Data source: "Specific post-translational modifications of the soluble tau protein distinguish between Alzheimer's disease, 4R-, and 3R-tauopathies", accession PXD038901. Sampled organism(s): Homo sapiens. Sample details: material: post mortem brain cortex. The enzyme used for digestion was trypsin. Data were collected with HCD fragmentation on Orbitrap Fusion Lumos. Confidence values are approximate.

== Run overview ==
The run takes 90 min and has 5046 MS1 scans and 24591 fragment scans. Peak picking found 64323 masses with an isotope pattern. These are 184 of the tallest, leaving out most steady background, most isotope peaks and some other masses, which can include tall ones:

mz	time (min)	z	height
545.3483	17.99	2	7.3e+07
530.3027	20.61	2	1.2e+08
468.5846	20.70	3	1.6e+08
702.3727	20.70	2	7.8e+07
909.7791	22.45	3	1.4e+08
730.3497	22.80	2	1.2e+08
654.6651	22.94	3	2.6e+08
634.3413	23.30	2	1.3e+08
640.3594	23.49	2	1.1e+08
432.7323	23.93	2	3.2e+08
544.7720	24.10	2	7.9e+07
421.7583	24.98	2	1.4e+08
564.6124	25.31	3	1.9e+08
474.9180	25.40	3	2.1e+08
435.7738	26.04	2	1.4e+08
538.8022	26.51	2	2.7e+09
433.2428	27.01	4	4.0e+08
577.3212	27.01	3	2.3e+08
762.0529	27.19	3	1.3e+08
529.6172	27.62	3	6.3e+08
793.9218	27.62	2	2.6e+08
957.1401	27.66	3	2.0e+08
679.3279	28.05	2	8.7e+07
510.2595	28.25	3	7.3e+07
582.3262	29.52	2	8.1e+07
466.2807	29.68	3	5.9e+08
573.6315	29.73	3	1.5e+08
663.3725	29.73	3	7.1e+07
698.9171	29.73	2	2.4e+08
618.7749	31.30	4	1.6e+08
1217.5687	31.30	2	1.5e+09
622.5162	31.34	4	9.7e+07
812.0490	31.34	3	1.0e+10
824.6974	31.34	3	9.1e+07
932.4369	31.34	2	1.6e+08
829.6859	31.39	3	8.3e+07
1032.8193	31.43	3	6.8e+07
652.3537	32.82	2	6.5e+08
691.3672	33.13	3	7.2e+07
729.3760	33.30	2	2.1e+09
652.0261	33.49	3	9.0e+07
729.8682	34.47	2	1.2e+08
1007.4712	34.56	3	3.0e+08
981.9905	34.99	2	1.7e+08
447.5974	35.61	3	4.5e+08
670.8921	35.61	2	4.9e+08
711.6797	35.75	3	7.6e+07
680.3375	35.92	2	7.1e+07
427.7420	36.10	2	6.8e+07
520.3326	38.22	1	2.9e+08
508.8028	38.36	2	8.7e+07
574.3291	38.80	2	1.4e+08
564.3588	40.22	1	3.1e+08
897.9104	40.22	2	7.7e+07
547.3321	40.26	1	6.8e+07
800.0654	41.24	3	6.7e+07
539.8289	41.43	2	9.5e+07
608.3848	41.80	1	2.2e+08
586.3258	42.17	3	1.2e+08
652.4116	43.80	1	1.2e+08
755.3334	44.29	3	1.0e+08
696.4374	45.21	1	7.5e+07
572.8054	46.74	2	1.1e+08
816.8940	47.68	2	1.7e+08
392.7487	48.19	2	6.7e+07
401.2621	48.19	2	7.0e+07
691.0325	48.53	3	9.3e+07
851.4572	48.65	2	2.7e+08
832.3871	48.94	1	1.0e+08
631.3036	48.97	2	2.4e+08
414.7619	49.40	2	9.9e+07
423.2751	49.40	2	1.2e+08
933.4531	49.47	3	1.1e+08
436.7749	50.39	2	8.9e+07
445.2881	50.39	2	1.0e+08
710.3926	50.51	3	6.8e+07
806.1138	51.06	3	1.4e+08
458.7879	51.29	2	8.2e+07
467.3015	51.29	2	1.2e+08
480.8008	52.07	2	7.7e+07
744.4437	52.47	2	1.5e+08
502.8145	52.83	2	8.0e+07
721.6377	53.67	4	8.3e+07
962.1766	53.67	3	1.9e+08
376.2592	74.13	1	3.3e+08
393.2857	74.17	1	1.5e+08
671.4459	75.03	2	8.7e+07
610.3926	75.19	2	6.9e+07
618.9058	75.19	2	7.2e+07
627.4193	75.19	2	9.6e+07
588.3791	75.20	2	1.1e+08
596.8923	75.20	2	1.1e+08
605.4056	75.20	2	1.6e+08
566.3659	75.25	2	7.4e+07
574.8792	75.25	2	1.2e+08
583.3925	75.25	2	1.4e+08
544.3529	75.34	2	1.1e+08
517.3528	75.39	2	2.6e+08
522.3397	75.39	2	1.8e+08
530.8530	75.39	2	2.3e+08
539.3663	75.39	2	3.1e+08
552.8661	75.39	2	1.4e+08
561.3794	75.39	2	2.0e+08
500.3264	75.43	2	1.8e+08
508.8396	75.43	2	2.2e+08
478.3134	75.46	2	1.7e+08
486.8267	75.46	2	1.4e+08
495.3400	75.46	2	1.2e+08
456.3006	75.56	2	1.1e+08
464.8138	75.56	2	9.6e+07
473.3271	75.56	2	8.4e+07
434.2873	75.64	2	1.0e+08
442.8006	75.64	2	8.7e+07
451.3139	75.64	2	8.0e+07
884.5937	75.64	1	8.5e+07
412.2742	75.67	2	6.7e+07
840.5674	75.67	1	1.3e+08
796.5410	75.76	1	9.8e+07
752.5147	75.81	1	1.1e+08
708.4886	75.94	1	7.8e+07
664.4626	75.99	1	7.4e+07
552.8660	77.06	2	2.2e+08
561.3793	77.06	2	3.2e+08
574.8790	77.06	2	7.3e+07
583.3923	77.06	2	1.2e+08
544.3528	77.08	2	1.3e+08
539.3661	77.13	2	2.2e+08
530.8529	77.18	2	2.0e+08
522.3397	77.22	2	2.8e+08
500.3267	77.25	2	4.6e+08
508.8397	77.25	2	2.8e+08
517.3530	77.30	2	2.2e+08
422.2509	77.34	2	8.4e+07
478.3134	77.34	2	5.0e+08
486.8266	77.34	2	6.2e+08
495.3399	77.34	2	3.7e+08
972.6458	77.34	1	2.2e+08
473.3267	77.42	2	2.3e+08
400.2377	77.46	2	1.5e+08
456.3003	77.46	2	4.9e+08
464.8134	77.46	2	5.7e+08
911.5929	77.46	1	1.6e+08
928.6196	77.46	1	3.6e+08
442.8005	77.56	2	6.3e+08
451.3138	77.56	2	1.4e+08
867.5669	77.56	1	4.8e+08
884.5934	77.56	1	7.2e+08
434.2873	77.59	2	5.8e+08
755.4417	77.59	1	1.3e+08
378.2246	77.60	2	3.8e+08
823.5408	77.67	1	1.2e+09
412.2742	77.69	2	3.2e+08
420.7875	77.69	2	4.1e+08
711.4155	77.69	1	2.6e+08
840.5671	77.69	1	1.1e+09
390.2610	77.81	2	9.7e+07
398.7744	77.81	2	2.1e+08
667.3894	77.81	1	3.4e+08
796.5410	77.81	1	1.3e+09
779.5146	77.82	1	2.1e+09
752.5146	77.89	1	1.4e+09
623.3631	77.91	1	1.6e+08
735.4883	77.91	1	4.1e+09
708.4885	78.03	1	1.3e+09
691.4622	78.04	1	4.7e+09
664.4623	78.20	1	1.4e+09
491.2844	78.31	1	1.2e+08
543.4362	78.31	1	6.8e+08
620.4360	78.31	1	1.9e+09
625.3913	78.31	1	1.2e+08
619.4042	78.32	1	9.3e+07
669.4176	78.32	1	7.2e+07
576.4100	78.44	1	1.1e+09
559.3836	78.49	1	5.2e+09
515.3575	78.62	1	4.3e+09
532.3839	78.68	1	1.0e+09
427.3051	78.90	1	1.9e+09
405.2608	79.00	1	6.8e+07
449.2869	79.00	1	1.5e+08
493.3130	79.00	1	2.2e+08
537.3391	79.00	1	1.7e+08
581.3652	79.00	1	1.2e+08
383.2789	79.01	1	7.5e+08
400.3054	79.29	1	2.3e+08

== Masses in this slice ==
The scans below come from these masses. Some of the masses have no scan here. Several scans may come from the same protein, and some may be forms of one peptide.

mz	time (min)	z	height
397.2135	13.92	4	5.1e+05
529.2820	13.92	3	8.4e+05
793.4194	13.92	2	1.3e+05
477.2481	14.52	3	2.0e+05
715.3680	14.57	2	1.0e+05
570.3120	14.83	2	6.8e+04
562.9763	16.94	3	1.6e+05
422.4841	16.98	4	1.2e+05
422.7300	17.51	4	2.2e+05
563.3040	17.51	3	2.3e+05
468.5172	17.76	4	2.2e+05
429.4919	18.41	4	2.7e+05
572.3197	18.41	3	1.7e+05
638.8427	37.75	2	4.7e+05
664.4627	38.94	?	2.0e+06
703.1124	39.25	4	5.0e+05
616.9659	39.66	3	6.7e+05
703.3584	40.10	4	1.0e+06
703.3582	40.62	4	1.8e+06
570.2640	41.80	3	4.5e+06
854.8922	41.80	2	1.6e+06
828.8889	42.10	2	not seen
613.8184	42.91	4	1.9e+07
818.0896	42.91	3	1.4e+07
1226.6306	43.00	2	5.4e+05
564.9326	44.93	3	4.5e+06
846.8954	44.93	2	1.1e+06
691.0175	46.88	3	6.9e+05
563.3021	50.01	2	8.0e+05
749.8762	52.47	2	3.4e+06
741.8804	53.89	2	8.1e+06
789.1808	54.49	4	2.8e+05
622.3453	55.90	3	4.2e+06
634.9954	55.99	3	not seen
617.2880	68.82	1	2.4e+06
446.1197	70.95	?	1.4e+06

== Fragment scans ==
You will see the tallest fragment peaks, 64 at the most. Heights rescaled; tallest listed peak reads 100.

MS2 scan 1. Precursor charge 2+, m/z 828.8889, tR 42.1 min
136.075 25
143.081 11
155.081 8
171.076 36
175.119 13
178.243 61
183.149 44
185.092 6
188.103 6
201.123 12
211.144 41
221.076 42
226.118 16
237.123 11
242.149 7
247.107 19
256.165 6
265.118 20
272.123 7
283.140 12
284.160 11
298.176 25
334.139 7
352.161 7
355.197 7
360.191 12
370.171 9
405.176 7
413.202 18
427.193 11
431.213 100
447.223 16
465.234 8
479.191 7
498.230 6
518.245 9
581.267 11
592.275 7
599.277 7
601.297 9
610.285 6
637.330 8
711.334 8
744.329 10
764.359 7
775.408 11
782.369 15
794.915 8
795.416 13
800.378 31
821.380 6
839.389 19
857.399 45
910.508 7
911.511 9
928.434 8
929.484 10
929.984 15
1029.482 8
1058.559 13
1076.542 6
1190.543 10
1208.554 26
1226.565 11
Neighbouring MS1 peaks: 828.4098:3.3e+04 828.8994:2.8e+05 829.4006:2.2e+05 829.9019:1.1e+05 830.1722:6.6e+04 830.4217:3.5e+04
Best candidate: YTLSYTAGPQGSPLSD (prob. 99%)
Protein: Basement membrane-specific heparan sulfate proteoglycan core protein (HSPG2, P98160)
Labelled peaks: 136.075 -> Y immonium, 155.081 -> GP internal, 183.149 -> PL-28 internal, 185.092 -> SP internal, 201.123 -> LS internal, 211.144 -> PL internal, 221.076 -> y2, 226.118 -> PQ internal, 237.123 -> a2, 247.107 -> b2-18, 265.118 -> b2, 283.140 -> GPQ internal, 298.176 -> SPL internal, 355.197 -> GSPL internal, 360.191 -> b3-18, 370.171 -> PQGS internal, 413.202 -> y4-18, 431.213 -> y4, 447.223 -> b4-18, 465.234 -> b4, 518.245 -> y5, 610.285 -> b5-18, 711.334 -> b6-18, 782.369 -> b7-18, 800.378 -> b7, 839.389 -> b8-18, 857.399 -> b8, 928.434 -> y10, 1029.482 -> y11, 1208.554 -> b12-18, 1226.565 -> b12

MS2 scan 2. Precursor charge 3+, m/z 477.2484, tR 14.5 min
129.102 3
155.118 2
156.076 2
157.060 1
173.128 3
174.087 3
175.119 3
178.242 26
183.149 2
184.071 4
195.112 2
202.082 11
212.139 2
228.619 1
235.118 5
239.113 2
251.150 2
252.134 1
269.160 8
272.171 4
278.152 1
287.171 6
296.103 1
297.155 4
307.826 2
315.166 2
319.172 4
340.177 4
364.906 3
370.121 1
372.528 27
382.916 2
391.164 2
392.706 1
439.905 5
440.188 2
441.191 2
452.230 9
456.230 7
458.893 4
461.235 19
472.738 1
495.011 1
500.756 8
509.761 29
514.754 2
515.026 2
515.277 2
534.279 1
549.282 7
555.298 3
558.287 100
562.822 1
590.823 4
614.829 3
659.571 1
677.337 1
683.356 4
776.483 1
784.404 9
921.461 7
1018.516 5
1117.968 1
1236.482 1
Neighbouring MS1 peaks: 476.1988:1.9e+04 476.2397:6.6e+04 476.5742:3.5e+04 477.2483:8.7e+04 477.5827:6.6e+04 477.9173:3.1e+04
Best candidate: GGSLPPHTQVHGSR (prob. 99%)
Protein: Basement membrane-specific heparan sulfate proteoglycan core protein (HSPG2, P98160)
Labelled peaks: 174.087 -> a3, 175.119 -> y1, 184.071 -> b3-18, 195.112 -> PP internal, 202.082 -> b3, 228.619 -> y4(2+), 235.118 -> PH internal, 239.113 -> HT internal, 278.152 -> y5(2+), 287.171 -> a4, 297.155 -> b4-18, 315.166 -> b4, 319.172 -> y3, 392.706 -> y7(2+), 452.230 -> y8-18(2+), 456.230 -> y4, 461.235 -> y8(2+), 500.756 -> y9-18(2+), 509.761 -> y9(2+), 549.282 -> y10-18(2+), 555.298 -> y5, 558.287 -> y10(2+), 614.829 -> y11(2+), 683.356 -> y6, 784.404 -> y7, 921.461 -> y8, 1018.516 -> y9

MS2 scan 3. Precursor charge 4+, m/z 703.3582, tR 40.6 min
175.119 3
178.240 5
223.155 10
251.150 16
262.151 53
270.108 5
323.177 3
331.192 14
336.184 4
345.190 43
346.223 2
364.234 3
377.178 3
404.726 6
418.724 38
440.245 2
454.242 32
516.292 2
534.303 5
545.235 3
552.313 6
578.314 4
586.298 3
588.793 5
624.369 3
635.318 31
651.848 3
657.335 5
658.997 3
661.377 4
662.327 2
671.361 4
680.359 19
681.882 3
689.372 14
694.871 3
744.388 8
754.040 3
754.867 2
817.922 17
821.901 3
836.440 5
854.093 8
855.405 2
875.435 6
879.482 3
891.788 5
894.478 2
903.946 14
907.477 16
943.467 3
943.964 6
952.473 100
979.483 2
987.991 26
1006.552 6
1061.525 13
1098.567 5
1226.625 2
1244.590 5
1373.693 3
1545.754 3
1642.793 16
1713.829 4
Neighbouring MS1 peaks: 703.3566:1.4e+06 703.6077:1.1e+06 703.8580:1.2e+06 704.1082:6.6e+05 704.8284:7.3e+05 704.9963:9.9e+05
Best candidate: HLISTHFAPGDFQGFALVNPQRN(deam)SR (prob. 98%)
Protein: Basement membrane-specific heparan sulfate proteoglycan core protein (HSPG2, P98160)
Labelled peaks: 175.119 -> y1, 223.155 -> a2, 251.150 -> b2, 262.151 -> y2, 270.108 -> PGD internal, 336.184 -> b6-18(2+), 345.190 -> b6(2+), 346.223 -> b3-18, 364.234 -> b3, 377.178 -> y3, 418.724 -> b7(2+), 454.242 -> b8(2+), 534.303 -> b5-18, 545.235 -> PGDFQ internal, 552.313 -> b5, 578.314 -> y10(2+), 588.793 -> b11(2+), 635.318 -> y17(3+), 651.848 -> y11(2+), 658.997 -> y18(3+), 661.377 -> a6, 662.327 -> b12(2+), 671.361 -> b6-18, 680.359 -> y12(2+), 689.372 -> b6, 744.388 -> y13(2+), 754.867 -> b14(2+), 817.922 -> y14(2+), 836.440 -> b7, 854.093 -> y23(3+), 855.405 -> y7-17, 875.435 -> y15(2+), 879.482 -> a8, 891.788 -> y24(3+), 903.946 -> y16(2+), 907.477 -> b8, 943.467 -> y17-18(2+), 943.964 -> y17-17(2+), 952.473 -> y17(2+), 979.483 -> y18-17(2+), 987.991 -> y18(2+), 1061.525 -> y19(2+)

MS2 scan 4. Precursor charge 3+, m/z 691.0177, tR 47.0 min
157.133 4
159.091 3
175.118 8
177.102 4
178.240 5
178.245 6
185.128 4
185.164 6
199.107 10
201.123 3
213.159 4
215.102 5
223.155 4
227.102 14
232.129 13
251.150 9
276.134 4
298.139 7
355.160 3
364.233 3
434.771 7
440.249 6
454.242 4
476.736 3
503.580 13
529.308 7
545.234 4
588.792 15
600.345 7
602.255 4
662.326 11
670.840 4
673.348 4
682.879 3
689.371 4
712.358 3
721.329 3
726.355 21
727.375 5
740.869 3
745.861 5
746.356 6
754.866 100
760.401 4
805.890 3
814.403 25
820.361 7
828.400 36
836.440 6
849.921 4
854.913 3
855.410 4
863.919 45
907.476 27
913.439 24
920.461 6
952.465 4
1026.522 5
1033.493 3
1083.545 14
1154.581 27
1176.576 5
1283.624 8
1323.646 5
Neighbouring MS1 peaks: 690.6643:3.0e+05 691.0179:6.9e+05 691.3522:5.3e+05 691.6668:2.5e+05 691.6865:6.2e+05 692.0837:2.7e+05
Against scan 3, this peptide measures about 739.37 Da lighter. Recurring here: scan 3's b3, b6, b7, b8, b8(2+), b11(2+), b12(2+) and b14(2+).
Best candidate: HLISTHFAPGDFQGFALVN (prob. 99%)
Protein: Basement membrane-specific heparan sulfate proteoglycan core protein (HSPG2, P98160)
Labelled peaks: 157.133 -> AL-28 internal, 185.128 -> AL internal, 185.164 -> LV-28 internal, 201.123 -> IS internal, 213.159 -> LV internal, 215.102 -> y2-17, 223.155 -> a2, 232.129 -> y2, 251.150 -> b2, 276.134 -> FQ internal, 364.233 -> b3, 454.242 -> b8(2+), 545.234 -> PGDFQ internal, 588.792 -> b11(2+), 602.255 -> PGDFQG internal, 662.326 -> b12(2+), 689.371 -> b6, 726.355 -> b13(2+), 745.861 -> b14-18(2+), 746.356 -> b14-17(2+), 754.866 -> b14(2+), 828.400 -> b15(2+), 836.440 -> b7, 854.913 -> b16-18(2+), 855.410 -> b16-17(2+), 863.919 -> b16(2+), 907.476 -> b8, 920.461 -> b17(2+), 1176.576 -> b11, 1323.646 -> b12

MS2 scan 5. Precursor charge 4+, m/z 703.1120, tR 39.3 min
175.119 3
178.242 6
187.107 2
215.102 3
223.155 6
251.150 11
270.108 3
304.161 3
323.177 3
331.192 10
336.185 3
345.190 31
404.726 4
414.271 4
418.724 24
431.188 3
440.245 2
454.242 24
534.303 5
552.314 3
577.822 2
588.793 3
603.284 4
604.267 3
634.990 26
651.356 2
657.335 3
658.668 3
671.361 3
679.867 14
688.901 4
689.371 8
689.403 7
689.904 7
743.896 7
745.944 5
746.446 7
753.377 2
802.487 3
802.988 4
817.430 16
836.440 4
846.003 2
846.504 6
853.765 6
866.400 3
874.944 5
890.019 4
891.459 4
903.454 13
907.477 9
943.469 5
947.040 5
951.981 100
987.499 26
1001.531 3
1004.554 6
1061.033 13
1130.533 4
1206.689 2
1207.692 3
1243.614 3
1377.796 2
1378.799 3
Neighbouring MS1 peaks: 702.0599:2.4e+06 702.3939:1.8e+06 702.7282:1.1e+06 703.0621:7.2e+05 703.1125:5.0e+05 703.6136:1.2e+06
Compared with scan 3, this peptide measures about 0.98 Da lighter. The peaks in common include that scan's b6, b6(2+), b7, b7(2+), b8, b8(2+), b11(2+) and y1. Moved by the same mass, divided by the ion's charge: that scan's y10(2+) to 577.822, y11(2+) to 651.356, y12(2+) to 679.867, y13(2+) to 743.896, y14(2+) to 817.430.
Best candidate: HLISTHFAPGDFQGFALVNPQRNSR (prob. 99%)
Protein: Basement membrane-specific heparan sulfate proteoglycan core protein (HSPG2, P98160)
Labelled peaks: 175.119 -> y1, 223.155 -> a2, 251.150 -> b2, 270.108 -> PGD internal, 336.185 -> b6-18(2+), 345.190 -> b6(2+), 418.724 -> b7(2+), 454.242 -> b8(2+), 534.303 -> b5-18, 552.314 -> b5, 577.822 -> y10(2+), 588.793 -> b11(2+), 634.990 -> y17(3+), 651.356 -> y11(2+), 658.668 -> y18(3+), 671.361 -> b6-18, 679.867 -> y12(2+), 689.371 -> b6, 743.896 -> y13(2+), 753.377 -> y20(3+), 817.430 -> y14(2+), 836.440 -> b7, 853.765 -> y23(3+), 874.944 -> y15(2+), 891.459 -> y24(3+), 903.454 -> y16(2+), 907.477 -> b8, 943.469 -> y17-17(2+), 951.981 -> y17(2+), 987.499 -> y18(2+), 1061.033 -> y19(2+)

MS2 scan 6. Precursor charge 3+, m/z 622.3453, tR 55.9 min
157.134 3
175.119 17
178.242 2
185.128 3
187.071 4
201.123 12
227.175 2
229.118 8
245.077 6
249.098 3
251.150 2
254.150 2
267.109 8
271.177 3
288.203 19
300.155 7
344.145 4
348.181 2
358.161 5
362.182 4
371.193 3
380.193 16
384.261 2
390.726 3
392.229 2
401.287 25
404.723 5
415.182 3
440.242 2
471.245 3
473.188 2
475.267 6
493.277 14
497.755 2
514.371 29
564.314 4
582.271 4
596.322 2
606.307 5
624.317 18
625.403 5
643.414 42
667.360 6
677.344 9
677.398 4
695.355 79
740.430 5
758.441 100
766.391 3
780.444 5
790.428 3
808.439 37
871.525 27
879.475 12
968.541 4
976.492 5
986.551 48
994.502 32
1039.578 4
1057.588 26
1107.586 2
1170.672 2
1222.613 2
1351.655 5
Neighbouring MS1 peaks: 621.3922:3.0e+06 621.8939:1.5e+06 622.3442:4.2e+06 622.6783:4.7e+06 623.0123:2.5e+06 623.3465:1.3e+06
Best candidate: EHLLMALADLDELLIR (prob. 99%)
Protein: Basement membrane-specific heparan sulfate proteoglycan core protein (HSPG2, P98160)
Labelled peaks: 157.134 -> AL-28 internal, 175.119 -> y1, 185.128 -> AL internal, 187.071 -> AD internal, 201.123 -> DL-28 internal, 227.175 -> LL internal, 229.118 -> DL internal, 245.077 -> DE internal, 249.098 -> b2-18, 251.150 -> HL internal, 267.109 -> b2, 271.177 -> y2-17, 288.203 -> y2, 300.155 -> LAD internal, 344.145 -> DLD internal, 348.181 -> b6(2+), 358.161 -> LDE internal, 362.182 -> b3-18, 371.193 -> ALAD internal, 380.193 -> b3, 384.261 -> y3-17, 401.287 -> y3, 404.723 -> b7(2+), 415.182 -> ADLD internal, 440.242 -> b8(2+), 471.245 -> LDEL internal, 473.188 -> DLDE internal, 475.267 -> b4-18, 493.277 -> b4, 497.755 -> b9(2+), 514.371 -> y4, 596.322 -> a5, 606.307 -> b5-18, 624.317 -> b5, 625.403 -> y5-18, 643.414 -> y5, 667.360 -> a6, 677.344 -> b6-18, 695.355 -> b6, 740.430 -> y6-18, 758.441 -> y6, 780.444 -> a7, 790.428 -> b7-18, 808.439 -> b7, 871.525 -> y7, 879.475 -> b8, 968.541 -> y8-18, 976.492 -> b9-18, 986.551 -> y8, 994.502 -> b9, 1039.578 -> y9-18, 1057.588 -> y9, 1107.586 -> b10, 1170.672 -> y10, 1222.613 -> b11, 1351.655 -> b12

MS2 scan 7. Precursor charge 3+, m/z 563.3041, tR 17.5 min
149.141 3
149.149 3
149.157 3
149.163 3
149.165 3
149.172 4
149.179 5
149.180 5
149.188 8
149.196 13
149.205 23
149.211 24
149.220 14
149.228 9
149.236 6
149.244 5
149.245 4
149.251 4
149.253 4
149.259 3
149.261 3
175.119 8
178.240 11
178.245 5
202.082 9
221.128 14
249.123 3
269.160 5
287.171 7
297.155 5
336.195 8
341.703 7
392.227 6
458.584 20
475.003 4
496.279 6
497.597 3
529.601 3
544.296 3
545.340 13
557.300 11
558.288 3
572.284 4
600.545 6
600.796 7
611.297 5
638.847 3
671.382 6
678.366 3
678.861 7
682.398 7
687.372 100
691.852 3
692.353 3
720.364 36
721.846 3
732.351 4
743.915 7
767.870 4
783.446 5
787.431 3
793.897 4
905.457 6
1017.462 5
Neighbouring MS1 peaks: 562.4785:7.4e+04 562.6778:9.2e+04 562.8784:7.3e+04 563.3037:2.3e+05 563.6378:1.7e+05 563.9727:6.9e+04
Best candidate: GGSLPARHQ(deam)THGSLLR (prob. 90%)
Protein: Basement membrane-specific heparan sulfate proteoglycan core protein (HSPG2, P98160)
Labelled peaks: 175.119 -> y1, 202.082 -> b3, 297.155 -> b4-18, 341.703 -> y6(2+), 392.227 -> y7(2+), 496.279 -> y13(3+), 544.296 -> y15(3+), 545.340 -> y5, 557.300 -> p-18(3+), 572.284 -> b11(2+), 600.796 -> b12(2+), 638.847 -> y11(2+), 678.366 -> y12-18(2+), 678.861 -> y12-17(2+), 682.398 -> y6, 687.372 -> y12(2+), 691.852 -> b14-18(2+), 692.353 -> b14-18(2+)+i, 743.915 -> y13(2+), 783.446 -> y7, 787.431 -> y14(2+), 905.457 -> b9

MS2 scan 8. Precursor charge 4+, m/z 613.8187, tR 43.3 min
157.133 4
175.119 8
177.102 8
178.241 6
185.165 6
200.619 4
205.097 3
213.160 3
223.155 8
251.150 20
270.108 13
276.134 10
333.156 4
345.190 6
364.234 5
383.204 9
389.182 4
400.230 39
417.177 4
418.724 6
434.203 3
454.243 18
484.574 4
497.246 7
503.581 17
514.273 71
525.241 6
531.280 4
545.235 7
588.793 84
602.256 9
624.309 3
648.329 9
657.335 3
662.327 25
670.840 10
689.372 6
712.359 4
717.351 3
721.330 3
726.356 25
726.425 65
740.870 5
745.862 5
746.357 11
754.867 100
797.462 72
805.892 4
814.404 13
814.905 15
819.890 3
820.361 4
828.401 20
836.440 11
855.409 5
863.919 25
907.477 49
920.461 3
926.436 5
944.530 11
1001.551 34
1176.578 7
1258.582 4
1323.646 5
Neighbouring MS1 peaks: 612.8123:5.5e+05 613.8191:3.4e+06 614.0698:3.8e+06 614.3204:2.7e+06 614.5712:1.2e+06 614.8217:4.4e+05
Against scan 5, this peptide measures about 357.17 Da lighter. Shared peaks include scan 5's b6, b6(2+), b7, b7(2+), b8, b8(2+), b11(2+) and y1.
Best candidate: HLISTHFAPGDFQGFALVNPQR (prob. 99%)
Protein: Basement membrane-specific heparan sulfate proteoglycan core protein (HSPG2, P98160)
Labelled peaks: 175.119 -> y1, 177.102 -> GF-28 internal, 185.165 -> LV-28 internal, 200.619 -> y3(2+), 205.097 -> GF internal, 213.160 -> LV internal, 223.155 -> a2, 251.150 -> b2, 270.108 -> PGD internal, 276.134 -> FQ internal, 333.156 -> FQG internal, 345.190 -> b6(2+), 364.234 -> b3, 383.204 -> y3-17, 400.230 -> y3, 417.177 -> PGDF internal, 418.724 -> b7(2+), 454.243 -> b8(2+), 484.574 -> b13(3+), 497.246 -> y4-17, 503.581 -> b14(3+), 514.273 -> y4, 531.280 -> b10(2+), 545.235 -> PGDFQ internal, 588.793 -> b11(2+), 602.256 -> PGDFQG internal, 662.327 -> b12(2+), 689.372 -> b6, 726.356 -> b13(2+), 726.425 -> y6, 745.862 -> b14-18(2+), 746.357 -> b14-17(2+), 754.867 -> b14(2+), 797.462 -> y7, 819.890 -> b15-17(2+), 828.401 -> b15(2+), 836.440 -> b7, 855.409 -> b16-17(2+), 863.919 -> b16(2+), 907.477 -> b8, 920.461 -> b17(2+), 944.530 -> y8, 1001.551 -> y9, 1176.578 -> b11, 1323.646 -> b12

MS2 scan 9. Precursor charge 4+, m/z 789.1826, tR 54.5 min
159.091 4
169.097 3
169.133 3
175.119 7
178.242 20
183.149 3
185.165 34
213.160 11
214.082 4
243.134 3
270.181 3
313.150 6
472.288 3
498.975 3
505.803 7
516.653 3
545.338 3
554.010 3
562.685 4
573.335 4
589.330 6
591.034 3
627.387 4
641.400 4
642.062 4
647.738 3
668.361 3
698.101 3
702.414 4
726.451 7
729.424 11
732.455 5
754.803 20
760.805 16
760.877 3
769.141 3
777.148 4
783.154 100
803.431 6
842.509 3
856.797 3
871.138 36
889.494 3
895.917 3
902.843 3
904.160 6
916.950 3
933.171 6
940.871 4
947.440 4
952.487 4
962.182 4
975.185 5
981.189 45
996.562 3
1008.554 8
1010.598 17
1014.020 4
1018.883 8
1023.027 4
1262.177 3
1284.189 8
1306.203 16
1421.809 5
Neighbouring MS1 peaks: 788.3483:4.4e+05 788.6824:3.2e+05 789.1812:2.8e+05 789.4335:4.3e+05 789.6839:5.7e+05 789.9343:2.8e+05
Best candidate: VLGSSVPLEASVLVTIEPAGSVPALGVTPTVR with a calcium ion in place of two protons (+37.947 Da); the site is not settled (prob. 40%); alternatively anything else (prob. 60%)
Protein: Basement membrane-specific heparan sulfate proteoglycan core protein (HSPG2, P98160), if the peptide is right
Labelled peaks: 175.119 -> y1, 185.165 -> a2, 213.160 -> b2, 270.181 -> b3, 313.150 -> PAGS internal, 472.288 -> y4, 505.803 -> y10(2+), 573.335 -> y5, 729.424 -> y7, 842.509 -> y8, 1010.598 -> y10, 1306.203 -> y26(2+), 1421.809 -> y15

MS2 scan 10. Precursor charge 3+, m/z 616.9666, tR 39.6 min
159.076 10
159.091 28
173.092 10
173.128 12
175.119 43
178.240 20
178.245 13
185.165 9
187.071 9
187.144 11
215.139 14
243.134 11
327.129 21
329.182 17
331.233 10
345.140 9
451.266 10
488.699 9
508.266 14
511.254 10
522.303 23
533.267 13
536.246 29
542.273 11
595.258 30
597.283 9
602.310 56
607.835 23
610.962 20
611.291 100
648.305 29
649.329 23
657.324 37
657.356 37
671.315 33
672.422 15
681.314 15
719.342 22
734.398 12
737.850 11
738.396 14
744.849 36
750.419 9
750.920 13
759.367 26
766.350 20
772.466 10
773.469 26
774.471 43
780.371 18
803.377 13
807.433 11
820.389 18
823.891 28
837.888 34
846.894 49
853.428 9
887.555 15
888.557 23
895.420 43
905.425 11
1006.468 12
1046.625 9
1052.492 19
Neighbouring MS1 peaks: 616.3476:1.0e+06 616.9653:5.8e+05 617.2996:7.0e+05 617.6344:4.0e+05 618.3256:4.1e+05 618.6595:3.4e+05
Best candidate: RSYEIMFREEFWR (prob. 99%)
Protein: Basement membrane-specific heparan sulfate proteoglycan core protein (HSPG2, P98160)
Labelled peaks: 159.091 -> W immonium, 175.119 -> y1, 215.139 -> EI-28 internal, 243.134 -> EI internal, 508.266 -> y3, 533.267 -> b8-18(2+), 536.246 -> b4, 542.273 -> b8(2+), 610.962 -> p-18(3+), 611.291 -> p-17(3+), 649.329 -> b5, 657.324 -> y9(2+), 671.315 -> b10(2+), 744.849 -> b11(2+), 766.350 -> y5, 780.371 -> b6, 803.377 -> y11(2+), 837.888 -> b12(2+), 846.894 -> y12(2+), 905.425 -> y6-17, 1052.492 -> y7-17

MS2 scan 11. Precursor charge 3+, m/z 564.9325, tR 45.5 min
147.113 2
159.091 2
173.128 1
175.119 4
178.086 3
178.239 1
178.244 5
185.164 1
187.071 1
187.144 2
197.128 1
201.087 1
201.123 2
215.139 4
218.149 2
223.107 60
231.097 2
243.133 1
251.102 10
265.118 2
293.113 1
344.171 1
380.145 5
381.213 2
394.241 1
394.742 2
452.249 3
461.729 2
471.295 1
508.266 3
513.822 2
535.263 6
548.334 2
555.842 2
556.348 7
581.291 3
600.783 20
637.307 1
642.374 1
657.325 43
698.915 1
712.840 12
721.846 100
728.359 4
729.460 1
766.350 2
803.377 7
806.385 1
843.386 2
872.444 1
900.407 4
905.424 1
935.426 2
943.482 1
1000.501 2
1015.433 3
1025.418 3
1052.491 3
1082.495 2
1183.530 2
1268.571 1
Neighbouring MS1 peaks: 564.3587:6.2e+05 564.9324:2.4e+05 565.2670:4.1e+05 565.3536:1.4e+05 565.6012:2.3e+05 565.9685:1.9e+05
Against scan 10, the neutral mass is about 156.10 Da lighter. The peaks in common include scan 10's y1, y3, y5, y9(2+) and y11(2+). Shifted by that mass: that scan's b4 to 380.145 (b3 here).
Best candidate: SYEIMFREEFWR (prob. 99%)
Protein: Basement membrane-specific heparan sulfate proteoglycan core protein (HSPG2, P98160)
Labelled peaks: 159.091 -> W immonium, 175.119 -> y1, 215.139 -> EI-28 internal, 223.107 -> a2, 243.133 -> EI internal, 251.102 -> b2, 265.118 -> YE-28 internal, 293.113 -> YE internal, 344.171 -> y2-17, 380.145 -> b3, 461.729 -> y6(2+), 508.266 -> y3, 535.263 -> y7(2+), 600.783 -> y8(2+), 637.307 -> y4, 657.325 -> y9(2+), 712.840 -> y10-18(2+), 721.846 -> y10(2+), 766.350 -> y5, 803.377 -> y11(2+), 905.424 -> y6-17, 1052.491 -> y7-17, 1183.530 -> y8-17

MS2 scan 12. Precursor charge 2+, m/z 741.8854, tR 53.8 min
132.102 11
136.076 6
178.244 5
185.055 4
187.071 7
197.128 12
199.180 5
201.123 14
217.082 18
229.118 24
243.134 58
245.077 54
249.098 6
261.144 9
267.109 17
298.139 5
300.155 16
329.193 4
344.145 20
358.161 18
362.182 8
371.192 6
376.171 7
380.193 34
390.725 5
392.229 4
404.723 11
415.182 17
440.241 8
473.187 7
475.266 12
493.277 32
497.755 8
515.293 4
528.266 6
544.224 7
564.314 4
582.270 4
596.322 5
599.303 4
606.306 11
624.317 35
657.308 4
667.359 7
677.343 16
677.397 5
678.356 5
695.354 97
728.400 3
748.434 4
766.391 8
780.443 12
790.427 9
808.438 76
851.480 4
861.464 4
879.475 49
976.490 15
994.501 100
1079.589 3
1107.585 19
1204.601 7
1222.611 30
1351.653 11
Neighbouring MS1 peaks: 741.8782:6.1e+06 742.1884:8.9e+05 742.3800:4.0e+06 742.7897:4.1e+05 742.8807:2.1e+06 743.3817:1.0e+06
Compared with scan 6, the neutral mass is about 382.26 Da lighter. Recurring here: that scan's b7(2+), b8, b8(2+), b9, b9(2+), b10, b11 and b12.
Best candidate: EHLLMALADLDEL (prob. 90%)
Protein: Basement membrane-specific heparan sulfate proteoglycan core protein (HSPG2, P98160)
Labelled peaks: 132.102 -> y1, 187.071 -> AD internal, 201.123 -> DL-28 internal, 217.082 -> DE-28 internal, 229.118 -> DL internal, 243.134 -> y2-18, 245.077 -> DE internal, 249.098 -> b2-18, 261.144 -> y2, 267.109 -> b2, 300.155 -> LAD internal, 344.145 -> DLD internal, 358.161 -> y3-18, 362.182 -> b3-18, 371.192 -> ALAD internal, 376.171 -> y3, 380.193 -> b3, 404.723 -> b7(2+), 415.182 -> ADLD internal, 440.241 -> b8(2+), 473.187 -> DLDE internal, 475.266 -> b4-18, 493.277 -> b4, 497.755 -> b9(2+), 596.322 -> a5, 606.306 -> b5-18, 624.317 -> b5, 657.308 -> y6-18, 667.359 -> a6, 677.343 -> b6-18, 695.354 -> b6, 780.443 -> a7, 790.427 -> b7-18, 808.438 -> b7, 851.480 -> a8, 861.464 -> b8-18, 879.475 -> b8, 976.490 -> b9-18, 994.501 -> b9, 1079.589 -> a10, 1107.585 -> b10, 1204.601 -> b11-18, 1222.611 -> b11, 1351.653 -> b12

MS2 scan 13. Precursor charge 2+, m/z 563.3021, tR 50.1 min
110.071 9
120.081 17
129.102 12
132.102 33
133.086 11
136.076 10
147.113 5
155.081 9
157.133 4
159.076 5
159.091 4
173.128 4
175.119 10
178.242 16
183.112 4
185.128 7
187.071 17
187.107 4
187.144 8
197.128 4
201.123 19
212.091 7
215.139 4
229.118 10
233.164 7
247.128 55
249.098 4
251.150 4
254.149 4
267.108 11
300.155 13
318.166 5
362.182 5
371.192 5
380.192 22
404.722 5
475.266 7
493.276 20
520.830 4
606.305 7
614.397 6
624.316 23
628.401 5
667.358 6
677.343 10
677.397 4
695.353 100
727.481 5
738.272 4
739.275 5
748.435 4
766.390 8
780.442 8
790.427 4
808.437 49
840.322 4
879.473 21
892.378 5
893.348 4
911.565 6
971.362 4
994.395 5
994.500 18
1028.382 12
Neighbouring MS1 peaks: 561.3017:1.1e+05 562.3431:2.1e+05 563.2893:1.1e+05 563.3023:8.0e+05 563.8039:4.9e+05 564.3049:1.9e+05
Compared with scan 12, the neutral mass is about 357.17 Da lighter. Shared peaks include scan 12's b4, b5, b6, b7, b7(2+), b8, b9 and y1.
Best candidate: EHLLMALADL (prob. 99%)
Protein: Basement membrane-specific heparan sulfate proteoglycan core protein (HSPG2, P98160)
Labelled peaks: 110.071 -> H immonium, 132.102 -> y1, 157.133 -> AL-28 internal, 159.076 -> AD-28 internal, 185.128 -> AL internal, 187.071 -> AD internal, 229.118 -> y2-18, 247.128 -> y2, 249.098 -> b2-18, 251.150 -> HL internal, 267.108 -> b2, 300.155 -> y3-18, 318.166 -> y3, 362.182 -> b3-18, 371.192 -> ALAD internal, 380.192 -> b3, 404.722 -> b7(2+), 475.266 -> b4-18, 493.276 -> b4, 606.305 -> b5-18, 624.316 -> b5, 667.358 -> a6, 677.343 -> b6-18, 695.353 -> b6, 780.442 -> a7, 790.427 -> b7-18, 808.437 -> b7, 879.473 -> b8, 994.500 -> b9

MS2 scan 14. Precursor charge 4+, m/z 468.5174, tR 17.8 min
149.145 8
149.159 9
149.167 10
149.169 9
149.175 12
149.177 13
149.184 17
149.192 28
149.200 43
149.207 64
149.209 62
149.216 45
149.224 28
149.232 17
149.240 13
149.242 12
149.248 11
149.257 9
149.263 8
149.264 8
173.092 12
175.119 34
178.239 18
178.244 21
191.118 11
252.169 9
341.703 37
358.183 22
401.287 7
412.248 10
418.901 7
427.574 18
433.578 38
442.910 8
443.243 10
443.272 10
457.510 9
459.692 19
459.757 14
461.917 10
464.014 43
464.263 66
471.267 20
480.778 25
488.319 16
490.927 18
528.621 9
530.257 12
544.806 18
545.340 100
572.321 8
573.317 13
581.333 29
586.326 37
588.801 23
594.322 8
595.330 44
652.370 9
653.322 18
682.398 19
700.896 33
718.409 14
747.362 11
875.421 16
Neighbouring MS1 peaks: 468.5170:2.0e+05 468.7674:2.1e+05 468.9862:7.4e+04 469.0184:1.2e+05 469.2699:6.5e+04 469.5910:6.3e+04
Best candidate: RGGSLPVRHQTHGSLLR (prob. 99%)
Protein: Basement membrane-specific heparan sulfate proteoglycan core protein (HSPG2, P98160)
Labelled peaks: 175.119 -> y1, 341.703 -> y6(2+), 358.183 -> b4, 401.287 -> y3, 412.248 -> b8(2+), 442.910 -> b12(3+), 443.243 -> b12(3+)+i, 443.272 -> a5, 461.917 -> b13(3+), 464.014 -> p-18(4+), 464.263 -> p-17(4+), 471.267 -> b5, 480.778 -> b9(2+), 488.319 -> y4, 490.927 -> b14(3+), 528.621 -> b15(3+), 544.806 -> b10(2+), 545.340 -> y5, 572.321 -> y16(3+), 586.326 -> b11-18(2+), 594.322 -> y10-17(2+), 595.330 -> b11(2+), 652.370 -> y11(2+), 682.398 -> y6, 700.896 -> y12(2+)

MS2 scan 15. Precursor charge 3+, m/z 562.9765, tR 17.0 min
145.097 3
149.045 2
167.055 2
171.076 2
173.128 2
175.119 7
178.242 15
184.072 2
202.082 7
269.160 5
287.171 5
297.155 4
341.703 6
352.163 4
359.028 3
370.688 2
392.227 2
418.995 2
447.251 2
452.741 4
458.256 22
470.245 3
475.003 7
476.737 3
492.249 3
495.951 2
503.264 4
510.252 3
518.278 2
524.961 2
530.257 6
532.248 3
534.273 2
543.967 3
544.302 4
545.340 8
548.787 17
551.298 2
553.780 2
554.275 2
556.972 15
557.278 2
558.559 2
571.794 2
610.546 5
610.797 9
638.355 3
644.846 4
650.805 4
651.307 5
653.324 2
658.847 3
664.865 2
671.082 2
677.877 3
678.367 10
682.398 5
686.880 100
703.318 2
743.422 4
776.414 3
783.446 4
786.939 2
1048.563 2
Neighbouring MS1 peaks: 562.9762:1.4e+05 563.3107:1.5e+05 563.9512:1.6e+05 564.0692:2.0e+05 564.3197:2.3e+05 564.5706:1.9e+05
Against scan 7, this peptide measures about 0.98 Da lighter. The peaks in common include that scan's b3, y1, y5, y6, y6(2+), y7 and y7(2+). Moved by the same mass, divided by the ion's charge: scan 7's b11(2+) to 571.794, y11(2+) to 638.355, y12(2+) to 686.880, y13(2+) to 743.422, y13(3+) to 495.951.
Best candidate: GGSLPARHQTHGSLLR (prob. 99%)
Protein: Basement membrane-specific heparan sulfate proteoglycan core protein (HSPG2, P98160)
Labelled peaks: 175.119 -> y1, 184.072 -> b3-18, 202.082 -> b3, 297.155 -> b4-18, 341.703 -> y6(2+), 392.227 -> y7(2+), 447.251 -> y8-18(2+), 452.741 -> b9(2+), 495.951 -> y13(3+), 503.264 -> b10(2+), 524.961 -> y14(3+), 543.967 -> y15(3+), 544.302 -> y15(3+)+i, 545.340 -> y5, 556.972 -> p-18(3+), 571.794 -> b11(2+), 638.355 -> y11(2+), 677.877 -> y12-18(2+), 678.367 -> y12-17(2+), 682.398 -> y6, 686.880 -> y12(2+), 743.422 -> y13(2+), 776.414 -> b8, 783.446 -> y7, 786.939 -> y14(2+), 1048.563 -> y9

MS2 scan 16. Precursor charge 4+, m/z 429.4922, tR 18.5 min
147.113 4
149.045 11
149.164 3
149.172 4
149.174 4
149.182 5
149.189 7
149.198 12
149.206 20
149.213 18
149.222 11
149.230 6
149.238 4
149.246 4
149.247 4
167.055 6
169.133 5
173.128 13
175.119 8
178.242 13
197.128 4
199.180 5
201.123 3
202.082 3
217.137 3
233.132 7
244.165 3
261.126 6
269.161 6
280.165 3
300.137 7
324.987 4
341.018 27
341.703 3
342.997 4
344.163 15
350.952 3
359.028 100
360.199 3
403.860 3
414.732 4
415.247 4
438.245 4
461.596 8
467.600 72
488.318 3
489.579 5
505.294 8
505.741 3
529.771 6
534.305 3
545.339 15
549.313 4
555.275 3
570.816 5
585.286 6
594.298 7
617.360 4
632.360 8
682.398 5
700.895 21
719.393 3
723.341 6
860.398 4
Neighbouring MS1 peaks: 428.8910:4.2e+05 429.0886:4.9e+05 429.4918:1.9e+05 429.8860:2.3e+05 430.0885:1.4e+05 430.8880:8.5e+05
Against scan 14, this peptide measures about 156.10 Da lighter. Recurring here: scan 14's y1, y4, y5, y6, y6(2+) and y12(2+). Shifted by that mass: that scan's b4 to 202.082 (b3 here).
Best candidate: GGSLPVRHQTHGSLLR (prob. 90%)
Protein: Basement membrane-specific heparan sulfate proteoglycan core protein (HSPG2, P98160)
Labelled peaks: 175.119 -> y1, 202.082 -> b3, 341.703 -> y6(2+), 467.600 -> y12(3+), 488.318 -> y4, 505.294 -> y13(3+), 534.305 -> y14(3+), 545.339 -> y5, 682.398 -> y6, 700.895 -> y12(2+), 719.393 -> PVRHQT internal

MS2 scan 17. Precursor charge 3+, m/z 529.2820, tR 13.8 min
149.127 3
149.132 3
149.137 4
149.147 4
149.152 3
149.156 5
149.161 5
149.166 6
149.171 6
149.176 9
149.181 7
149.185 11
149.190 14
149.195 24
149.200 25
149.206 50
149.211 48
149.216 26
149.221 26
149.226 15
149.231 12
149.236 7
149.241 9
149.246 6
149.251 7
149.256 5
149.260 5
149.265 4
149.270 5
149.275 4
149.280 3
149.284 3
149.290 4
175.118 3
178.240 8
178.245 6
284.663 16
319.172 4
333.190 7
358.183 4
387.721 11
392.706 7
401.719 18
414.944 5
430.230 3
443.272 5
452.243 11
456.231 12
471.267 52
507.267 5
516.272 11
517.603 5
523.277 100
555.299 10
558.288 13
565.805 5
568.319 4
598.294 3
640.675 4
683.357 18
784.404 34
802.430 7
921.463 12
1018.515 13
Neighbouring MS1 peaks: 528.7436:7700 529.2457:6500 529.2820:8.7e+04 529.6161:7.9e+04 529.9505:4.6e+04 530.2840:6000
Compared with scan 2, the neutral mass is about 156.10 Da heavier. The peaks in common include scan 2's y4, y5, y6, y7, y7(2+), y8, y9 and y10(2+). Shifted by that mass: scan 2's b3 to 358.183 (b4 here), b4 to 471.267 (b5 here).
Best candidate: RGGSLPPHTQVHGSR (prob. 99%)
Protein: Basement membrane-specific heparan sulfate proteoglycan core protein (HSPG2, P98160)
Labelled peaks: 175.118 -> y1, 284.663 -> b6(2+), 319.172 -> y3, 333.190 -> b7(2+), 358.183 -> b4, 392.706 -> y7(2+), 401.719 -> b8(2+), 443.272 -> a5, 452.243 -> b9(2+), 456.231 -> y4, 471.267 -> b5, 507.267 -> b10-18(2+), 516.272 -> b10(2+), 523.277 -> p-18(3+), 555.299 -> y5, 558.288 -> y10(2+), 565.805 -> b11(2+), 568.319 -> b6, 683.357 -> y6, 784.404 -> y7, 802.430 -> b8, 921.463 -> y8, 1018.515 -> y9

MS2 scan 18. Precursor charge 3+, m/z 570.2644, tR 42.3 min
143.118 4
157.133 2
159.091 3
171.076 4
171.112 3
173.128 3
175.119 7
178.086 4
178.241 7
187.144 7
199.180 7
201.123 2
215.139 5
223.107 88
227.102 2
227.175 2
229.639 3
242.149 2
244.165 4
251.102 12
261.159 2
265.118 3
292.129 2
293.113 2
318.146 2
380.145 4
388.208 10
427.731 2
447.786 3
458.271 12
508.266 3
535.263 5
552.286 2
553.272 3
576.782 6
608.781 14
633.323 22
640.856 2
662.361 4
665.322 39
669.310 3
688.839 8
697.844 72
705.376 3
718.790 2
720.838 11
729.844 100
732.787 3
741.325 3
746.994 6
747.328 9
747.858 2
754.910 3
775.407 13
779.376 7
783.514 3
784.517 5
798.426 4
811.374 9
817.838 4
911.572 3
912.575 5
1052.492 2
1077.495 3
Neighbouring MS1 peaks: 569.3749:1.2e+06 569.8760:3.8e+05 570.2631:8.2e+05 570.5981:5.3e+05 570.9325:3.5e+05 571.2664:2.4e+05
Compared with scan 11, the neutral mass is about 16.00 Da heavier. Shared peaks include scan 11's b2, b3, y1, y3 and y7(2+). Moved by the same mass, divided by the ion's charge: scan 11's y8(2+) to 608.781, y9(2+) to 665.322, y10(2+) to 729.844, y11(2+) to 811.374.
Best candidate: SYEIM(ox)FREEFWR (prob. 99%)
Protein: Basement membrane-specific heparan sulfate proteoglycan core protein (HSPG2, P98160)
Labelled peaks: 159.091 -> W immonium, 175.119 -> y1, 223.107 -> a2, 251.102 -> b2, 265.118 -> YE-28 internal, 293.113 -> YE internal, 380.145 -> b3, 508.266 -> y3, 535.263 -> y7(2+), 576.782 -> y8-64(2+), 608.781 -> y8(2+), 633.323 -> y9-64(2+), 665.322 -> y9(2+), 697.844 -> y10-64(2+), 720.838 -> y10-18(2+), 729.844 -> y10(2+), 779.376 -> y11-64(2+), 811.374 -> y11(2+), 1052.492 -> y7-17

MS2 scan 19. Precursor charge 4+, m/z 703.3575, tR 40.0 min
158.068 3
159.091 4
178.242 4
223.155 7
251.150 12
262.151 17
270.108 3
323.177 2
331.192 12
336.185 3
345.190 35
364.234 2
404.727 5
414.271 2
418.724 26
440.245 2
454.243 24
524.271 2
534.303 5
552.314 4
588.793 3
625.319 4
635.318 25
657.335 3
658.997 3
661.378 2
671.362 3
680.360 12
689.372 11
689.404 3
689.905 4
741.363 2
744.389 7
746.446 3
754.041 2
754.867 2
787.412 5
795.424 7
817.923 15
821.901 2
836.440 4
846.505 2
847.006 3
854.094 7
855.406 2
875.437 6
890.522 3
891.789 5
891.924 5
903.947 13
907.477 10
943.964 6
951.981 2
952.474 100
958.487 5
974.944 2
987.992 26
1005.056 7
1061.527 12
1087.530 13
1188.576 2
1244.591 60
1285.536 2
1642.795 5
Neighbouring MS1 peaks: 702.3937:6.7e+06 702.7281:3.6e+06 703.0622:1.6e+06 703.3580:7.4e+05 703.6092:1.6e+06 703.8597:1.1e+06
Same precursor as scan 3. The peaks in common include scan 3's y16(2+), y17(2+), y17(3+), y18(2+), y18(3+), y19(2+), y23(3+) and y24(3+).
Best candidate: HLISTHFAPGDFQGFALVNPQRN(deam)SR (prob. 95%)
Protein: Basement membrane-specific heparan sulfate proteoglycan core protein (HSPG2, P98160)
Labelled peaks: 223.155 -> a2, 251.150 -> b2, 262.151 -> y2, 270.108 -> PGD internal, 336.185 -> b6-18(2+), 345.190 -> b6(2+), 364.234 -> b3, 418.724 -> b7(2+), 454.243 -> b8(2+), 534.303 -> b5-18, 552.314 -> b5, 588.793 -> b11(2+), 635.318 -> y17(3+), 658.997 -> y18(3+), 661.378 -> a6, 671.362 -> b6-18, 680.360 -> y12(2+), 689.372 -> b6, 741.363 -> y6-17, 744.389 -> y13(2+), 754.867 -> b14(2+), 817.923 -> y14(2+), 836.440 -> b7, 854.094 -> y23(3+), 855.406 -> y7-17, 875.437 -> y15(2+), 891.789 -> y24(3+), 903.947 -> y16(2+), 907.477 -> b8, 943.964 -> y17-17(2+), 952.474 -> y17(2+), 987.992 -> y18(2+), 1061.527 -> y19(2+)

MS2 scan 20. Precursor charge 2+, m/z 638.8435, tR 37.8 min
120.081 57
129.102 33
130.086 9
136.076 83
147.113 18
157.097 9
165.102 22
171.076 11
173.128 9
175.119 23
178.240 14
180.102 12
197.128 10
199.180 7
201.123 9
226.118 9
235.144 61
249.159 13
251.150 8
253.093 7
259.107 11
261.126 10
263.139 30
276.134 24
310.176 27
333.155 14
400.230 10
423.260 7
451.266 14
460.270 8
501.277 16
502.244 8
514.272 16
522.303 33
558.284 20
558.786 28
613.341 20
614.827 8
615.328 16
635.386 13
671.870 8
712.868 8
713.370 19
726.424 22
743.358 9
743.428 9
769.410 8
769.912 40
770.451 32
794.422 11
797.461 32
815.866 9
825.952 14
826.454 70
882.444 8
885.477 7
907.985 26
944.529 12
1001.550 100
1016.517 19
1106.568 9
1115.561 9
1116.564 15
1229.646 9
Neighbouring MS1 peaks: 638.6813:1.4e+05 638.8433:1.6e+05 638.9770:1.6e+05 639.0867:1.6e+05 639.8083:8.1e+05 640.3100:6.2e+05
Against scan 8, the neutral mass is about 1175.57 Da lighter. Shared peaks include that scan's y1, y3, y4, y6, y7, y8 and y9.
Best candidate: FQGFALVNPQR (prob. 99%)
Protein: Basement membrane-specific heparan sulfate proteoglycan core protein (HSPG2, P98160)
Labelled peaks: 120.081 -> F immonium, 175.119 -> y1, 259.107 -> b2-17, 276.134 -> b2, 333.155 -> b3, 400.230 -> y3, 501.277 -> y9(2+), 514.272 -> y4, 613.341 -> y5, 726.424 -> y6, 797.461 -> y7, 944.529 -> y8, 1001.550 -> y9

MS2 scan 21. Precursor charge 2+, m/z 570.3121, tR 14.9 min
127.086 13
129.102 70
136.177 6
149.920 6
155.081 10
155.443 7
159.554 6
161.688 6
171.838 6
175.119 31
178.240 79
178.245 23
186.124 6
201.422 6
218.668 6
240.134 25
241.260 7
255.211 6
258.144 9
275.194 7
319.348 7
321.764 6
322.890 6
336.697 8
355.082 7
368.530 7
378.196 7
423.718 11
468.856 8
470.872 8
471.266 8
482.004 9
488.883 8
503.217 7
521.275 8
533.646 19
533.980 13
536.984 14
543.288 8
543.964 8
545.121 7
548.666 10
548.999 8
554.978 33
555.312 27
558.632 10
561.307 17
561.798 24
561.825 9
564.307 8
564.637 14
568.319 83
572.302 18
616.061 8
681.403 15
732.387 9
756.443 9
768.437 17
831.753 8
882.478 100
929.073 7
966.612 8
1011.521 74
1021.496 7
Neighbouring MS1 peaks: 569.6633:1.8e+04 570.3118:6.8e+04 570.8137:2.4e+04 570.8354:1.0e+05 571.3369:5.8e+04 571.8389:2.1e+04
Best candidate: KEGGSLPPQAR (prob. 99%)
Protein: Basement membrane-specific heparan sulfate proteoglycan core protein (HSPG2, P98160)
Labelled peaks: 175.119 -> y1, 240.134 -> b2-18, 258.144 -> b2, 471.266 -> y4, 561.307 -> p-18(2+), 561.798 -> p-17(2+), 568.319 -> y5, 572.302 -> b6, 681.403 -> y6, 768.437 -> y7, 882.478 -> y9, 1011.521 -> y10

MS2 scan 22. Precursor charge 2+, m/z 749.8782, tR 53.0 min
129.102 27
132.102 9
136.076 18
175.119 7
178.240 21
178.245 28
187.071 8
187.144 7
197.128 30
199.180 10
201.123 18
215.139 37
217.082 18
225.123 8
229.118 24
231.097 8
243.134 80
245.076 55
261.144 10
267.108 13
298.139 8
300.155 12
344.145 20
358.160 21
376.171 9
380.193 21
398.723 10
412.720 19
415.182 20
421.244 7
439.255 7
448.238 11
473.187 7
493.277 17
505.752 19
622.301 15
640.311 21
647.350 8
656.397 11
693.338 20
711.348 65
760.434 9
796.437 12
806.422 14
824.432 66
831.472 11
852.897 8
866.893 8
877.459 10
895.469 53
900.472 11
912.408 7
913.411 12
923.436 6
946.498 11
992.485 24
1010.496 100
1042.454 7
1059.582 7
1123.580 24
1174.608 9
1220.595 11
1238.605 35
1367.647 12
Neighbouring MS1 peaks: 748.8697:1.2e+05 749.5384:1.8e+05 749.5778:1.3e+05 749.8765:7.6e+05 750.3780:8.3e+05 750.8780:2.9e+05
Relative to scan 12, this peptide measures about 15.99 Da heavier. Recurring here: that scan's b2, b3, b4, y1, y2 and y3. Moved by the same mass, divided by the ion's charge: scan 12's b5 to 640.311, b6 to 711.348, b7 to 824.432, b7(2+) to 412.720, b8 to 895.469.
Best candidate: EHLLM(ox)ALADLDEL (prob. 99%)
Protein: Basement membrane-specific heparan sulfate proteoglycan core protein (HSPG2, P98160)
Labelled peaks: 132.102 -> y1, 187.071 -> AD internal, 201.123 -> DL-28 internal, 217.082 -> DE-28 internal, 229.118 -> DL internal, 243.134 -> y2-18, 245.076 -> DE internal, 261.144 -> y2, 267.108 -> b2, 300.155 -> LAD internal, 344.145 -> DLD internal, 358.160 -> y3-18, 376.171 -> y3, 380.193 -> b3, 412.720 -> b7(2+), 415.182 -> ADLD internal, 448.238 -> b8(2+), 473.187 -> DLDE internal, 493.277 -> b4, 505.752 -> b9(2+), 622.301 -> b5-18, 640.311 -> b5, 647.350 -> b6-64, 693.338 -> b6-18, 711.348 -> b6, 760.434 -> b7-64, 796.437 -> a7, 806.422 -> b7-18, 824.432 -> b7, 831.472 -> b8-64, 877.459 -> b8-18, 895.469 -> b8, 946.498 -> b9-64, 992.485 -> b9-18, 1010.496 -> b9, 1059.582 -> b10-64, 1123.580 -> b10, 1174.608 -> b11-64, 1220.595 -> b11-18, 1238.605 -> b11, 1367.647 -> b12

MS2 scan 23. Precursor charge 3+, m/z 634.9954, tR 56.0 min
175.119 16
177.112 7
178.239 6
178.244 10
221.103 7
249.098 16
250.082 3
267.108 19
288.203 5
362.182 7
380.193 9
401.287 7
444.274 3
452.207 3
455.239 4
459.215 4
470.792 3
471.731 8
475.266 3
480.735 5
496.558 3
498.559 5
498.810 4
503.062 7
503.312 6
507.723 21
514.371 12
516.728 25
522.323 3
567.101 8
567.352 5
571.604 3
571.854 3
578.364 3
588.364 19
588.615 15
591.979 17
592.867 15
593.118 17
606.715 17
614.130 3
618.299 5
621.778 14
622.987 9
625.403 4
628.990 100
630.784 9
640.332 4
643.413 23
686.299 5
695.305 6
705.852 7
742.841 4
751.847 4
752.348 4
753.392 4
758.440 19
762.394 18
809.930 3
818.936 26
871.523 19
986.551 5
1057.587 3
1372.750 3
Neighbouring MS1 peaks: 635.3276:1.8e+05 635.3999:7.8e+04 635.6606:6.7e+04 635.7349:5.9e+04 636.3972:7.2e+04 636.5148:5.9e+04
Best candidate: no confident match

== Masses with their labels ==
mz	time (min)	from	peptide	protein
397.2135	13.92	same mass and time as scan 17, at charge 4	RGGSLPPHTQVHGSR	HSPG2
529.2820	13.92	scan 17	RGGSLPPHTQVHGSR	HSPG2
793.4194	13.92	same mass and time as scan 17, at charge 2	RGGSLPPHTQVHGSR	HSPG2
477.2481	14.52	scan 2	GGSLPPHTQVHGSR	HSPG2
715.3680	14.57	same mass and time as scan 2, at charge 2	GGSLPPHTQVHGSR	HSPG2
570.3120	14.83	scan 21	KEGGSLPPQAR	HSPG2
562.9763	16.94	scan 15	GGSLPARHQTHGSLLR	HSPG2
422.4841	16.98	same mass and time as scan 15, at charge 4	GGSLPARHQTHGSLLR	HSPG2
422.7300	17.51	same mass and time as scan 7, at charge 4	GGSLPARHQ(deam)THGSLLR	HSPG2
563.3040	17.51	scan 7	GGSLPARHQ(deam)THGSLLR	HSPG2
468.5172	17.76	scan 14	RGGSLPVRHQTHGSLLR	HSPG2
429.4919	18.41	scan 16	GGSLPVRHQTHGSLLR	HSPG2
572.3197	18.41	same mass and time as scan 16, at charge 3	GGSLPVRHQTHGSLLR	HSPG2
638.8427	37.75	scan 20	FQGFALVNPQR	HSPG2
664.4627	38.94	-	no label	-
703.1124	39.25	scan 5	HLISTHFAPGDFQGFALVNPQRNSR	HSPG2
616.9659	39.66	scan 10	RSYEIMFREEFWR	HSPG2
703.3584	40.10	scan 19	HLISTHFAPGDFQGFALVNPQRN(deam)SR	HSPG2
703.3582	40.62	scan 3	HLISTHFAPGDFQGFALVNPQRN(deam)SR	HSPG2
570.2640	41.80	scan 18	SYEIM(ox)FREEFWR	HSPG2
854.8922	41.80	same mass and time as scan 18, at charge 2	SYEIM(ox)FREEFWR	HSPG2
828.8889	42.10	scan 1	YTLSYTAGPQGSPLSD	HSPG2
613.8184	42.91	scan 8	HLISTHFAPGDFQGFALVNPQR	HSPG2
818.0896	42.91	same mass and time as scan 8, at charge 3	HLISTHFAPGDFQGFALVNPQR	HSPG2
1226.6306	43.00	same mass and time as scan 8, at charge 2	HLISTHFAPGDFQGFALVNPQR	HSPG2
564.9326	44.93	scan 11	SYEIMFREEFWR	HSPG2
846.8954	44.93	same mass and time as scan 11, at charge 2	SYEIMFREEFWR	HSPG2
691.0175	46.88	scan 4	HLISTHFAPGDFQGFALVN	HSPG2
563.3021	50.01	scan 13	EHLLMALADL	HSPG2
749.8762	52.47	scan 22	EHLLM(ox)ALADLDEL	HSPG2
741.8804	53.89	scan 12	EHLLMALADLDEL	HSPG2
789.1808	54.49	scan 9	VLGSSVPLEASVLVTIEPAGSVPALGVTPTVR with a calcium ion in place of two protons (+37.947 Da) (unlocalised) (only a guess)	HSPG2, if the peptide is right
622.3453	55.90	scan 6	EHLLMALADLDELLIR	HSPG2
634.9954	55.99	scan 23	no label	-
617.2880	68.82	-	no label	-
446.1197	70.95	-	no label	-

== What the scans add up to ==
- Scans 1, 2, 3, 4, 5, 6, 7, 8, 10, 11, 12, 13, 14, 15, 16, 17, 18, 19, 20, 21 and 22: 16 peptides of Basement membrane-specific heparan sulfate proteoglycan core protein (HSPG2, P98160). These scans cover residues 1342-1366, 1417-1432, 1457-1469, 1479-1494, 1991-2001, 2087-2101, 2189-2204 and 2377-2393 of its 4391 residues. Scan 9 may belong here too.